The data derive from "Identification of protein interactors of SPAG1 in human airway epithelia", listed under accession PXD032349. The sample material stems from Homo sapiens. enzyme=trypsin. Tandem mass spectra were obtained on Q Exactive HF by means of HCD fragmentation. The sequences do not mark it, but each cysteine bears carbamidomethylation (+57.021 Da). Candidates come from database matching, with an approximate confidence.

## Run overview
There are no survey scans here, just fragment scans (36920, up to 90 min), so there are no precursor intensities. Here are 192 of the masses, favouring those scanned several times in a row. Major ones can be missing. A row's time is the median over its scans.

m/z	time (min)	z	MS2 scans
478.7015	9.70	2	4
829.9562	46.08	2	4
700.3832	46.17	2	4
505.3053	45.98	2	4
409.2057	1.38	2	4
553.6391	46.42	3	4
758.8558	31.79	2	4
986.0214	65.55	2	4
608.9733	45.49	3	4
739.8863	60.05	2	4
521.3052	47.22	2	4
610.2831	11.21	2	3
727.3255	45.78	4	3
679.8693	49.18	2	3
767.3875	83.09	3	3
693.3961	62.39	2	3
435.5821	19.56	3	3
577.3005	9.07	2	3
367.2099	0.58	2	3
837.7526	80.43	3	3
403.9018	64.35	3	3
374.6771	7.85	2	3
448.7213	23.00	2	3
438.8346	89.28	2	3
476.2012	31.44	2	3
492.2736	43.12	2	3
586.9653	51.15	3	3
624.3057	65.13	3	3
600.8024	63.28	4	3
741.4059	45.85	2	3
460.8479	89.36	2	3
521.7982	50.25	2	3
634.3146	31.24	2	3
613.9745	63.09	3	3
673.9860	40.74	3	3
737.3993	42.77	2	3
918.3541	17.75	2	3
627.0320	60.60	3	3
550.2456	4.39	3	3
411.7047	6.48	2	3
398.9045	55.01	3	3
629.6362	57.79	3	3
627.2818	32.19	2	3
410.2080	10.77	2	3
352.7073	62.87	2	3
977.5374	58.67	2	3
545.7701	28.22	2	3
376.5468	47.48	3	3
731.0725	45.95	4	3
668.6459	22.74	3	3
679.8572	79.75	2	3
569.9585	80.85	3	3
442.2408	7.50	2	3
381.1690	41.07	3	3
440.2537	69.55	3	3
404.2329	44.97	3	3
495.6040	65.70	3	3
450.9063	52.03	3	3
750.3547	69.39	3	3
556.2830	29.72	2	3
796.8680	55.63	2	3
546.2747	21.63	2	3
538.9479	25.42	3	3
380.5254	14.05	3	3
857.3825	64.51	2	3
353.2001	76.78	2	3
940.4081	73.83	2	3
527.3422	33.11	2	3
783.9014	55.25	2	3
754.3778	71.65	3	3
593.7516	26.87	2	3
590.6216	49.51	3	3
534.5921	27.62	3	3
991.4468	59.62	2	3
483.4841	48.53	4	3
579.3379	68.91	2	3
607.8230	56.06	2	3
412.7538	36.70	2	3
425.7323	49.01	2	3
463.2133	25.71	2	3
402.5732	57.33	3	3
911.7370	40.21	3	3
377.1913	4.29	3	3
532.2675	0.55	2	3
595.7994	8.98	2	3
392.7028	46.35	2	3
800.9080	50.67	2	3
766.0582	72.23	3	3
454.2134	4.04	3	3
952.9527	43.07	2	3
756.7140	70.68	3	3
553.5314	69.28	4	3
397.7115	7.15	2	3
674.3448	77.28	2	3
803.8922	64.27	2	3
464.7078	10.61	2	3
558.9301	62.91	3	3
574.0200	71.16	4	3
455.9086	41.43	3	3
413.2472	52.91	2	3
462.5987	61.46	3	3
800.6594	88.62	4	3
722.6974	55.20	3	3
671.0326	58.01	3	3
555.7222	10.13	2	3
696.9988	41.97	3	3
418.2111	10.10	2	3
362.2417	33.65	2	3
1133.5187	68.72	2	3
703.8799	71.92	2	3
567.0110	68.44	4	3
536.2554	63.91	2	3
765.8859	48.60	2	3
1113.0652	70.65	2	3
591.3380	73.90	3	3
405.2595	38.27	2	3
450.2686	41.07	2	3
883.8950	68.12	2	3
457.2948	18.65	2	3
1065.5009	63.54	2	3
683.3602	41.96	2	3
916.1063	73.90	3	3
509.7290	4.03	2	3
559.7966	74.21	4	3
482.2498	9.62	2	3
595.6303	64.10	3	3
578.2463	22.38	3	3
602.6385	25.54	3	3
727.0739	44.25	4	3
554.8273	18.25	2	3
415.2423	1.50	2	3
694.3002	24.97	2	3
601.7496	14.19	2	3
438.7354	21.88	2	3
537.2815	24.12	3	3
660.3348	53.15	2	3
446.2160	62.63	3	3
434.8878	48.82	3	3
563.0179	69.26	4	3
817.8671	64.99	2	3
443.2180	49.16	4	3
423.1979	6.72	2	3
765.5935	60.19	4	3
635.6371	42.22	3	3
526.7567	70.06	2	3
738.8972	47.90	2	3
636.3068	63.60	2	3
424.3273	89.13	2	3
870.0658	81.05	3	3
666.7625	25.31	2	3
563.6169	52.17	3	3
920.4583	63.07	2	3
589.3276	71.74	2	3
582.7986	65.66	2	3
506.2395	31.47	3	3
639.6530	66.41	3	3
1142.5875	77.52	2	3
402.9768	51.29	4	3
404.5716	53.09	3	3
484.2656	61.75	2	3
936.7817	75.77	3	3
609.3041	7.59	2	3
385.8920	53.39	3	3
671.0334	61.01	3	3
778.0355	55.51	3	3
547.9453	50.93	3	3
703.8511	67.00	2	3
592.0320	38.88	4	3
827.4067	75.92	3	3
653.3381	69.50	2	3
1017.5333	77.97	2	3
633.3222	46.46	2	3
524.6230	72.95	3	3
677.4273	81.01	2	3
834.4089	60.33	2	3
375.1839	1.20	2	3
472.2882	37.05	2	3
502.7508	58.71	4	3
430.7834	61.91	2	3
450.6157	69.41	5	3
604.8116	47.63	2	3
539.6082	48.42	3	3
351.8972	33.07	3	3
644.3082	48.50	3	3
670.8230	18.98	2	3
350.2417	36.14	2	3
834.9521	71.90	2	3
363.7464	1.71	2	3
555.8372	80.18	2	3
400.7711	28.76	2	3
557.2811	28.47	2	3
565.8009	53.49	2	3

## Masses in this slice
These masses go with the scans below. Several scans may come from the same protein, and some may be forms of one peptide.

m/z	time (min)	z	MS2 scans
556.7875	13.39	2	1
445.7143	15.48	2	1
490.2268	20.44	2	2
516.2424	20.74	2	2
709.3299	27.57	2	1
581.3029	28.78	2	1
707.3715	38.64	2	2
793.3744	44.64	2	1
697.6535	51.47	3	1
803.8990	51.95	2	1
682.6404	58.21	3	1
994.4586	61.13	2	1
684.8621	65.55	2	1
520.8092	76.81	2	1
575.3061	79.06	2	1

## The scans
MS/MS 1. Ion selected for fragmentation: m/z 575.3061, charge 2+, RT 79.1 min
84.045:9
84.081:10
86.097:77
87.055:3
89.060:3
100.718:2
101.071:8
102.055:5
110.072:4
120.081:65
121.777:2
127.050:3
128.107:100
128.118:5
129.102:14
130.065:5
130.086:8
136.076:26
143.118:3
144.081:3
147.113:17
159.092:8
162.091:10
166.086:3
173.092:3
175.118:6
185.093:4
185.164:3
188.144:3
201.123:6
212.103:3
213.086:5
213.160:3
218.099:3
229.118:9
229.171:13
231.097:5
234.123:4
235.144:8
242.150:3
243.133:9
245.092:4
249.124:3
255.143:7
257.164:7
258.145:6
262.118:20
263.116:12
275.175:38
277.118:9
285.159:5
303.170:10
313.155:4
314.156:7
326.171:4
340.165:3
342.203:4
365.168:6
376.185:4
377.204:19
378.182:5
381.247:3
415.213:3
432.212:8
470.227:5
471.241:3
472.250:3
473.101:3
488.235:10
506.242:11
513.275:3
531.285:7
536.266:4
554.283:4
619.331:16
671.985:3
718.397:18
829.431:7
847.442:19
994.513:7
Putative IDs:
  [Acetyl]-LFEVIETEK (very likely)
Ions assigned:
y1: 147.113
y3: 377.204
y4: 506.242
y5: 619.331
y6: 718.397
y7: 847.442
y8: 994.513
b2: 303.170
b3: 432.212
b4: 531.285
y1-H2O: 129.102
y1-NH3: 130.086
y2-H2O: 258.145
y4-H2O: 488.235
y7-H2O: 829.431
y7-H2O++: 415.213
b2-H2O: 285.159
b4-H2O: 513.275
a1: 128.107
a2: 275.175
int VI-CO: 185.164
int EV-CO: 201.123
int ET-H2O: 213.086
int VI: 213.160
int EV: 229.118
int ET: 231.097
int IE: 243.133
int FE-CO: 249.124
int FE: 277.118
int EVI: 342.203
int FEV: 376.185
imm E-H2O: 84.045
imm K-NH3: 84.081
imm L/I: 86.097
imm E: 102.055
imm F: 120.081

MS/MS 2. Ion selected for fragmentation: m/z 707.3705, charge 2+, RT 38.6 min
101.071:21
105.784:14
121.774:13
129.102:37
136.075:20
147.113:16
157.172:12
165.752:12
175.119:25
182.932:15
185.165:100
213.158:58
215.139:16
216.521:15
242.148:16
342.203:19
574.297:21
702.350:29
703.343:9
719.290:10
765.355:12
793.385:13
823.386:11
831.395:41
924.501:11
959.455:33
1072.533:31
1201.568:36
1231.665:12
Putative IDs:
  LVELQEQAEAQR (near certain)
Ions assigned:
y1: 175.119
y5: 574.297
y6: 702.350
y7: 831.395
y8: 959.455
y9: 1072.533
y10: 1201.568
b2: 213.158
b3: 342.203
a2: 185.165
int LQ: 242.148
imm Q: 101.071

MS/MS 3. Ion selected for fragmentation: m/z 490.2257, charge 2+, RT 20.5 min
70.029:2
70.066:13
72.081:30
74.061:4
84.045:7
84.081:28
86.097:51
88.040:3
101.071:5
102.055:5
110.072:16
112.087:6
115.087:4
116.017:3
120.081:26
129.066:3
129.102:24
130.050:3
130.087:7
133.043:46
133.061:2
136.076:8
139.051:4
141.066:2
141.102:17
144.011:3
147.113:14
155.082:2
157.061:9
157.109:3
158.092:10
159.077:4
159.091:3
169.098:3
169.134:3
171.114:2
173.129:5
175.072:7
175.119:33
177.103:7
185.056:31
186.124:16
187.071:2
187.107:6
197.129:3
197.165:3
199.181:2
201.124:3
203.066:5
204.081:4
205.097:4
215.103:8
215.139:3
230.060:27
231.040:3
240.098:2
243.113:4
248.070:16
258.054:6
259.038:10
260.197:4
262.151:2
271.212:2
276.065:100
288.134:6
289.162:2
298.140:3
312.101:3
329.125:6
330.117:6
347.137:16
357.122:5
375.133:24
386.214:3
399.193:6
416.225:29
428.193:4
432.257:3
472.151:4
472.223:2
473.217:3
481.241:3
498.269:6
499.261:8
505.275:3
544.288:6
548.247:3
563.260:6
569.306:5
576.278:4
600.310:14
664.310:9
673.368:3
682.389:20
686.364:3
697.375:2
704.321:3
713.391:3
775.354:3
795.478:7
Putative IDs:
  DSLTM[Oxidation]PGSR (very likely)
Ions assigned:
y1: 175.119
y2: 262.151
y4: 416.225
y5: 563.260
y6: 664.310
b2: 203.066
y1-H2O: 157.109
y1-NH3: 158.092
y5-CH4SO: 499.261
y6-CH4SO: 600.310
y7-CH4SO: 713.391
b2-H2O: 185.056
b3-H2O: 298.140
b4-H2O: 399.193
a1: 88.040
a2: 175.072
imm P: 70.066
imm T: 74.061
imm L/I: 86.097
imm R-NH3: 112.087

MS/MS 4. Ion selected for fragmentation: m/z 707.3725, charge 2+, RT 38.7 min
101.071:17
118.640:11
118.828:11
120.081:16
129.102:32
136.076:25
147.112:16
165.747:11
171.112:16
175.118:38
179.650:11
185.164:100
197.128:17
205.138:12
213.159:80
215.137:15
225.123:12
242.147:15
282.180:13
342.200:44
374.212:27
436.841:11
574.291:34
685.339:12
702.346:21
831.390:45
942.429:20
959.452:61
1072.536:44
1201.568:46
The same precursor as scan 2 and at about the same time. Recurring here: that scan's b3, y1, y5, y6, y7, y8, y9 and y10.
Putative IDs:
  LVELQEQAEAQR (near certain)
Ions assigned:
y1: 175.118
y3: 374.212
y5: 574.291
y6: 702.346
y7: 831.390
y8: 959.452
y9: 1072.536
y10: 1201.568
b2: 213.159
b3: 342.200
y8-NH3: 942.429
a2: 185.164
int LQ: 242.147
imm Q: 101.071

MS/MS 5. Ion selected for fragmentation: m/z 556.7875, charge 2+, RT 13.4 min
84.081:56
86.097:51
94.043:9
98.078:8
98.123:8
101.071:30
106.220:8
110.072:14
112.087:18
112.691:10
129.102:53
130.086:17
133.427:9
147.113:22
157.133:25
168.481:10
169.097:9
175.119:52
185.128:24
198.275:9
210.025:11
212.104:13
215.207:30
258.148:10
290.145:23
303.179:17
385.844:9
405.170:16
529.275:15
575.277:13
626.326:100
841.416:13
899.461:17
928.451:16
Putative IDs:
  LASSQPPEQR (near certain)
Ions assigned:
y1: 175.119
y2: 303.179
y4: 529.275
y5: 626.326
y7: 841.416
y8: 928.451
b2: 185.128
a2: 157.133
imm L/I: 86.097
imm Q: 101.071
imm R-NH3: 112.087

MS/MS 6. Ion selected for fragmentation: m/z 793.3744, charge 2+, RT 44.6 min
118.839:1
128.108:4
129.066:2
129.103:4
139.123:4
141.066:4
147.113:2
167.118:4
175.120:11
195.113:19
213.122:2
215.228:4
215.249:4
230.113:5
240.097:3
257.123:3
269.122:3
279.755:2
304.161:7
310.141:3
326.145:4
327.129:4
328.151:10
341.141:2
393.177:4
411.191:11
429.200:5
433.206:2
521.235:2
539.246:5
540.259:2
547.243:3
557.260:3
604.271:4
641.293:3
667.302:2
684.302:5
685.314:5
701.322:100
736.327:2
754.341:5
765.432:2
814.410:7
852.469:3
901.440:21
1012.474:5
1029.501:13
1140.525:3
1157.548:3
Putative IDs:
  [Acetyl]-LGDTQQSIPGNEER (very likely)
Ions assigned:
y1: 175.120
y2: 304.161
y3: 433.206
y4: 547.243
y5: 604.271
y6: 701.322
y7: 814.410
y8: 901.440
y9: 1029.501
y10: 1157.548
b2: 213.122
b3: 328.151
b4: 429.200
b5: 557.260
b6: 685.314
y6-NH3: 684.302
y9-NH3: 1012.474
y10-NH3: 1140.525
b2-H2O: 195.113
b3-H2O: 310.141
b4-H2O: 411.191
b5-H2O: 539.246
b6-H2O: 667.302
b7-H2O: 754.341
a1: 128.108
int TQ: 230.113
int QQ: 257.123

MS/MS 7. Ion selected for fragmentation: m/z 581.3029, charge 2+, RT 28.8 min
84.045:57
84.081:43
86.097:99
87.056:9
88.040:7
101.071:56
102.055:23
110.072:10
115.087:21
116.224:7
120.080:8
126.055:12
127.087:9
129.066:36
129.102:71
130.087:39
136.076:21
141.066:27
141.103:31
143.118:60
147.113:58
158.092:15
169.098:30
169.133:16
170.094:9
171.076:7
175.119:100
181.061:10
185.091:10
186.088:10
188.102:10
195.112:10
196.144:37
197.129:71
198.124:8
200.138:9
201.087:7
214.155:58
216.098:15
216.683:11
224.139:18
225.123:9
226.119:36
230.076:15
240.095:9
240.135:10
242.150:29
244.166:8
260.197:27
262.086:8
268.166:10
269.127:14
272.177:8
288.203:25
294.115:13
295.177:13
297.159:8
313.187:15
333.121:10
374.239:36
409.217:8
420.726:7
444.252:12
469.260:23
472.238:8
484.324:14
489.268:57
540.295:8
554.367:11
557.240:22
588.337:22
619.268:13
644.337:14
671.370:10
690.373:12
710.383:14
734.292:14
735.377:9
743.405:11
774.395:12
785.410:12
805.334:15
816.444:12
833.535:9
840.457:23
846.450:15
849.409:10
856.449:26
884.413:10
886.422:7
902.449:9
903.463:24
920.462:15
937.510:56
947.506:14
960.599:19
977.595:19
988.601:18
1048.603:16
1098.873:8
Putative IDs:
  QLANM[Oxidation]VN[Deamidated]NLK (very likely)
Ions assigned:
y1: 147.113
y2: 260.197
y3: 374.239
y4: 489.268
y5: 588.337
y6: 735.377
y7: 849.409
y8: 920.462
b2: 242.150
b3: 313.187
y1-H2O: 129.102
y1-NH3: 130.087
y4-NH3: 472.238
y6-CH4SO: 671.370
y8-CH4SO: 856.449
b2-H2O: 224.139
b2-NH3: 225.123
b3-H2O: 295.177
b4-H2O: 409.217
b5-NH3: 557.240
a1: 101.071
a2: 214.155
int ANM[Oxidation]: 333.121
imm Q-NH3: 84.045
imm K-NH3: 84.081
imm L/I: 86.097
imm N: 87.056

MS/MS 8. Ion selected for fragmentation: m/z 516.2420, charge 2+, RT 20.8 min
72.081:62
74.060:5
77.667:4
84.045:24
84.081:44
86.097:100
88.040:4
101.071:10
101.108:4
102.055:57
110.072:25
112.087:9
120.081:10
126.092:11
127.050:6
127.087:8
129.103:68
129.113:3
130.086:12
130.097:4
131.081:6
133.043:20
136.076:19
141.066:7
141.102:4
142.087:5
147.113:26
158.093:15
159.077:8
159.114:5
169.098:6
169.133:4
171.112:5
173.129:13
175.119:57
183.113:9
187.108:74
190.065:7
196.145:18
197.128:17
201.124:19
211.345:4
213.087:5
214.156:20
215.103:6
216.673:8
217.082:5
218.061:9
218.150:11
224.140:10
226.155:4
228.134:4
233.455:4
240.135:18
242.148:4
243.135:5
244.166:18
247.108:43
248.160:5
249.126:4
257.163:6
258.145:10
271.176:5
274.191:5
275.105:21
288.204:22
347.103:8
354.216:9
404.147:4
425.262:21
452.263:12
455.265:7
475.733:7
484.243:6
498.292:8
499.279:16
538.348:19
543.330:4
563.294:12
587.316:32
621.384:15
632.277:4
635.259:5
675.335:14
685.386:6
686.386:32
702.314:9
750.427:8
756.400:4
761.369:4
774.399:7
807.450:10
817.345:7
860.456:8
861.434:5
Putative IDs:
  CGEM[Oxidation]LHIR (near certain)
Ions assigned:
y1: 175.119
y2: 288.204
y3: 425.262
y4: 538.348
y5: 685.386
b2: 218.061
b3: 347.103
y1-NH3: 158.093
y2-NH3: 271.176
y5-CH4SO: 621.384
y6-CH4SO: 750.427
y7-CH4SO: 807.450
a1: 133.043
a2: 190.065
parent-CH4SO++: 484.243
imm E-H2O: 84.045
imm L/I: 86.097
imm E: 102.055
imm H: 110.072
imm R-NH3: 112.087
imm R: 129.113

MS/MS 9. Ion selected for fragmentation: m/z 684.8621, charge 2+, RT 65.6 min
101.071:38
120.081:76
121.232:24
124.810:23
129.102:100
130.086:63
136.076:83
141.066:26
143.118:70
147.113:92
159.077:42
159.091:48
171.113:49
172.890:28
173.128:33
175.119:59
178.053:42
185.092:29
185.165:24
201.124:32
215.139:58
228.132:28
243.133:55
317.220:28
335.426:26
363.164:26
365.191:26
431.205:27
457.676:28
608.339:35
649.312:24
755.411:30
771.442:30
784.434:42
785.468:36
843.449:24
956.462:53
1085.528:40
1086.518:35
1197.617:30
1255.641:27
Putative IDs:
  LGIENSFYQAVK (near certain)
Ions assigned:
y1: 147.113
y3: 317.220
y5: 608.339
y6: 755.411
y9: 1085.528
y11: 1255.641
b2: 171.113
y1-H2O: 129.102
y1-NH3: 130.086
a2: 143.118
int YQA: 363.164
imm Q: 101.071
imm F: 120.081
imm Y: 136.076

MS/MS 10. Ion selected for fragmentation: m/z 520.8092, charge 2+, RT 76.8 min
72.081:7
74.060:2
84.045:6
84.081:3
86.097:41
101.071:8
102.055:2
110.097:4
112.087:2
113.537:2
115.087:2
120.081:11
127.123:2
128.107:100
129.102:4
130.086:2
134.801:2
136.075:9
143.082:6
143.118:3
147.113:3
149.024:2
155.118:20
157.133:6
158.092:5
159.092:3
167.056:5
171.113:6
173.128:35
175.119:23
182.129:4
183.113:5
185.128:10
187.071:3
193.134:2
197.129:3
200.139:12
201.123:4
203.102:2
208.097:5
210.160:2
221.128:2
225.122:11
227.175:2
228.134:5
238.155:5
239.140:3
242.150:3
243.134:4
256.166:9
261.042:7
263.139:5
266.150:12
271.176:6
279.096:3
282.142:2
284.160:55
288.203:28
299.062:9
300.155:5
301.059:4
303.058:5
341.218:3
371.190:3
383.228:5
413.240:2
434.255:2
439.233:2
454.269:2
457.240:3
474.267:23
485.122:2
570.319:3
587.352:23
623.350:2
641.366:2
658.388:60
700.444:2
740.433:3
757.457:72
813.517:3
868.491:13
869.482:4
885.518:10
Putative IDs:
  [Acetyl]-LQVALGELR (very likely)
Ions assigned:
y1: 175.119
y2: 288.203
y4: 474.267
y5: 587.352
y6: 658.388
y7: 757.457
y8: 885.518
b2: 284.160
b3: 383.228
b4: 454.269
y1-NH3: 158.092
y2-NH3: 271.176
y4-NH3: 457.240
y6-NH3: 641.366
y7-NH3: 740.433
y8-NH3: 868.491
y8-H2O++: 434.255
b2-H2O: 266.150
a1: 128.107
a2: 256.166
int VA-CO: 143.118
int AL-CO: 157.133
int VA: 171.113
int AL: 185.128
int GE: 187.071
int QV-CO: 200.139
int EL-H2O: 225.122
int QV: 228.134
int ALG: 242.150
int EL: 243.134
int LGE-H2O: 282.142
int LGE: 300.155
int VALG: 341.218
int ALGE: 371.190
int LGEL: 413.240
imm V: 72.081
imm E-H2O: 84.045
imm L/I: 86.097
imm Q: 101.071
imm E: 102.055
imm R-NH3: 112.087

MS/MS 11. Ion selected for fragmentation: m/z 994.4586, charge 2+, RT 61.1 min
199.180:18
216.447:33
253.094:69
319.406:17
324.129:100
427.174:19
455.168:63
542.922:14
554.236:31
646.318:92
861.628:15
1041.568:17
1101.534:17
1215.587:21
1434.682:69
Putative IDs:
  DHAMVPLEEAAQEYQEK (very likely)
Ions assigned:
b2: 253.094
b3: 324.129
b4: 455.168
b5: 554.236
a4: 427.174

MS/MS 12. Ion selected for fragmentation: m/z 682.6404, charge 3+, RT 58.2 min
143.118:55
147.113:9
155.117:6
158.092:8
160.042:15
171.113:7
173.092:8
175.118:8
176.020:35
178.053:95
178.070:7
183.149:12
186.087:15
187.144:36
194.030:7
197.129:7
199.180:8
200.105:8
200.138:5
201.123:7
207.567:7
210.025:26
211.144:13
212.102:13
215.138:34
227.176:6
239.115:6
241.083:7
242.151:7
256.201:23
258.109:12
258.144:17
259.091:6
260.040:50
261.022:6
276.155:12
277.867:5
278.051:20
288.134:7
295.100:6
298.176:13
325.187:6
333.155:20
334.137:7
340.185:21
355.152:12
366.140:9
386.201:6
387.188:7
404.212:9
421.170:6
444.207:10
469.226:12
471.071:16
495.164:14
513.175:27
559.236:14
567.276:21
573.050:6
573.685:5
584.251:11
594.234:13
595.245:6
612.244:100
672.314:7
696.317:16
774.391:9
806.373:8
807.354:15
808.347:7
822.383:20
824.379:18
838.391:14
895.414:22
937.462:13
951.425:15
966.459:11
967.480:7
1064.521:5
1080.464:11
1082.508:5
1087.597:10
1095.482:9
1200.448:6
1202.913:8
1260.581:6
Putative IDs:
  [Acetyl]-DHAM[Oxidation]VPLEEAAQEYQEK (likely)
Ions assigned:
y1: 147.113
y2: 276.155
y3: 404.212
y4: 567.276
y5: 696.317
y6: 824.379
y7: 895.414
y8: 966.459
y9: 1095.482
b2: 295.100
b3: 366.140
b4: 513.175
b5: 612.244
b6++: 355.152
b7: 822.383
b8: 951.425
b9: 1080.464
y2-H2O: 258.144
y3-H2O: 386.201
y3-NH3: 387.188
y6-H2O: 806.373
y6-NH3: 807.354
b4-H2O: 495.164
b5-H2O: 594.234
a5: 584.251
int PLE: 340.185
int QEY: 421.170
int PLEE: 469.226

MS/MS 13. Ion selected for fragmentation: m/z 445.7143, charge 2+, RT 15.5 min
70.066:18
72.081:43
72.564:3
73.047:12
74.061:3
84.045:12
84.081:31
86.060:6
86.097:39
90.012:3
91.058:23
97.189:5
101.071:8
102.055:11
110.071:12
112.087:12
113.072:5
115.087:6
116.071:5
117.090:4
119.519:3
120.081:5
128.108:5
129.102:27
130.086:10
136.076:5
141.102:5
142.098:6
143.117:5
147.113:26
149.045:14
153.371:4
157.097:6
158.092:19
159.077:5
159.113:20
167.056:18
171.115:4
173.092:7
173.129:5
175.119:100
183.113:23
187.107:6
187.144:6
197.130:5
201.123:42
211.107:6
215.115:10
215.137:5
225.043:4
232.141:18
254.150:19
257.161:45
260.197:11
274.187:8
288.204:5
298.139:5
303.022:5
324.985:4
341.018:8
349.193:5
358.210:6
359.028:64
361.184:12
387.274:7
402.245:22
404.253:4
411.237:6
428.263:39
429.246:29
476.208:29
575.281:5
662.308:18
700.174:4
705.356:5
Putative IDs:
  EVSVDEGR (near certain)
Ions assigned:
y1: 175.119
y2: 232.141
y3: 361.184
y4: 476.208
y5: 575.281
y6: 662.308
y1-NH3: 158.092
y2-NH3: 215.115
b2-H2O: 211.107
b3-H2O: 298.139
a1: 102.055
a2: 201.123
imm V: 72.081
imm E-H2O: 84.045
imm R-NH3: 112.087

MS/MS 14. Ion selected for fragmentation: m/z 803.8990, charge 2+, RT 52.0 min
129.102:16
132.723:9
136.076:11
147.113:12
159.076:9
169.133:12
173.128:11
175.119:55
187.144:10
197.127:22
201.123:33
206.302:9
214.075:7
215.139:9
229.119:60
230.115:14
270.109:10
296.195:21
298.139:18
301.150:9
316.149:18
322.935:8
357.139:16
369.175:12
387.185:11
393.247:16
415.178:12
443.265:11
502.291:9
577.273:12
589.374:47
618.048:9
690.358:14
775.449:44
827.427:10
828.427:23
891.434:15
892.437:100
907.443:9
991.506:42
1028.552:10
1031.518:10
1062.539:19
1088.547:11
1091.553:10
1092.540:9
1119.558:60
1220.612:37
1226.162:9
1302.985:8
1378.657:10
Putative IDs:
  IDSATGAVSTDSVLDR (near certain)
Ions assigned:
y1: 175.119
y4: 502.291
y8: 892.437
y9: 991.506
y10: 1062.539
y11: 1119.558
y12: 1220.612
y14: 1378.657
b2: 229.119
b3: 316.149
b4: 387.185
b3-H2O: 298.139
b4-H2O: 369.175
a2: 201.123
int SA: 159.076
int ATG: 230.115
int ATGA: 301.150

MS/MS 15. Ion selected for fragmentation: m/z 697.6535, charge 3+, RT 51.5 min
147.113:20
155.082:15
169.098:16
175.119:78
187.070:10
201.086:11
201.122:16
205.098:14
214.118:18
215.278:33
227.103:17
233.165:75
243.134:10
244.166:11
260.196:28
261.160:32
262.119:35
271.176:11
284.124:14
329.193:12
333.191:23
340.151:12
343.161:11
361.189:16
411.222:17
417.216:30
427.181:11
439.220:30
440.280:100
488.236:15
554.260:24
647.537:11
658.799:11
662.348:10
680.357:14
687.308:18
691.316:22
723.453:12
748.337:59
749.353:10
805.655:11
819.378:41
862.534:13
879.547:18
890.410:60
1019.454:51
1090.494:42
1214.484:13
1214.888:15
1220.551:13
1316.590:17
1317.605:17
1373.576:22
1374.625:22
Putative IDs:
  IFGGVEDGPEAEAAGHTYDR (near certain)
Ions assigned:
y1: 175.119
y4: 554.260
y5: 691.316
y6: 748.337
y7: 819.378
y8: 890.410
y9: 1019.454
y10: 1090.494
y12: 1316.590
y12++: 658.799
y13++: 687.308
b2: 261.160
a2: 233.165
int GP: 155.082
int EA: 201.086
int FG: 205.098
int GGV: 214.118
int PE: 227.103
int FGG: 262.119
int GPE: 284.124
int GGVE: 343.161
int FGGV: 361.189
int PEAE: 427.181

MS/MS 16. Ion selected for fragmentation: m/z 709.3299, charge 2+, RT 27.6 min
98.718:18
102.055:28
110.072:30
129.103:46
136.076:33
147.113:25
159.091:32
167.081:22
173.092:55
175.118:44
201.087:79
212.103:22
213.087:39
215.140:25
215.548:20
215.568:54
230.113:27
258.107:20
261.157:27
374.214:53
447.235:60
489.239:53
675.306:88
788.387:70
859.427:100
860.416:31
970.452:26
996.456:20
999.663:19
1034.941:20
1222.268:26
Putative IDs:
  AEETQAIADDAQR (near certain)
Ions assigned:
y1: 175.118
y3: 374.214
y4: 489.239
y6: 675.306
y7: 788.387
y8: 859.427
b2: 201.087
y9-NH3: 970.452
a2: 173.092
int TQ-H2O: 212.103
int TQ: 230.113
imm E: 102.055

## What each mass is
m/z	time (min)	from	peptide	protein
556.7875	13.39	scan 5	LASSQPPEQR	CELSR1
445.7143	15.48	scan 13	EVSVDEGR	RRAD
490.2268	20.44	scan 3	DSLTM[Oxidation]PGSR	MARK2
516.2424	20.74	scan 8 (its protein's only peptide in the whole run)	CGEM[Oxidation]LHIR	AQP3 (rests on one peptide)
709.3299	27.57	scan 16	AEETQAIADDAQR	DNAH6
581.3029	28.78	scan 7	QLANM[Oxidation]VN[Deamidated]NLK	TRIM21
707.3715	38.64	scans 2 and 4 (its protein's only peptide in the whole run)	LVELQEQAEAQR	ODAD1 (rests on one peptide)
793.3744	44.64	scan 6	[Acetyl]-LGDTQQSIPGNEER	TRIM21
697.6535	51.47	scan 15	IFGGVEDGPEAEAAGHTYDR	RRAD
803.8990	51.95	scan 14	IDSATGAVSTDSVLDR	CELSR1
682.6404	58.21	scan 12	[Acetyl]-DHAM[Oxidation]VPLEEAAQEYQEK (uncertain)	TRIM21, if the peptide is right
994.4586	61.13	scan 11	DHAMVPLEEAAQEYQEK	TRIM21
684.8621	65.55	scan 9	LGIENSFYQAVK	DNAH6
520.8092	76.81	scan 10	[Acetyl]-LQVALGELR	TRIM21
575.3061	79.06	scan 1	[Acetyl]-LFEVIETEK	MARK2 (or a close relative)

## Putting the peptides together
- Scans 1 and 3: 2 peptides of Serine/threonine-protein kinase MARK2 (MARK2, Q7KZI7). These scans cover residues 115-123 and 504-512 of its 788 residues. 1 of the peptides could also come from a close relative.
- Scans 5 and 14: 2 peptides of Cadherin EGF LAG seven-pass G-type receptor 1 (CELSR1, Q9NYQ6). These scans cover residues 298-313 and 2916-2925 of its 3014 residues.
- Scans 6, 7, 10 and 11: 4 peptides of E3 ubiquitin-protein ligase TRIM21 (TRIM21, P19474). These scans cover residues 68-77, 122-147 and 311-324 of its 475 residues. Scan 12 may belong here too.
- Scans 9 and 16: 2 peptides of Dynein axonemal heavy chain 6 (DNAH6, Q9C0G6). These scans cover residues 1776-1787 and 2759-2771 of its 4158 residues.
- Scans 13 and 15: 2 peptides of GTP-binding protein RAD (RRAD, P55042). These scans cover residues 110-129 and 212-219 of its 308 residues.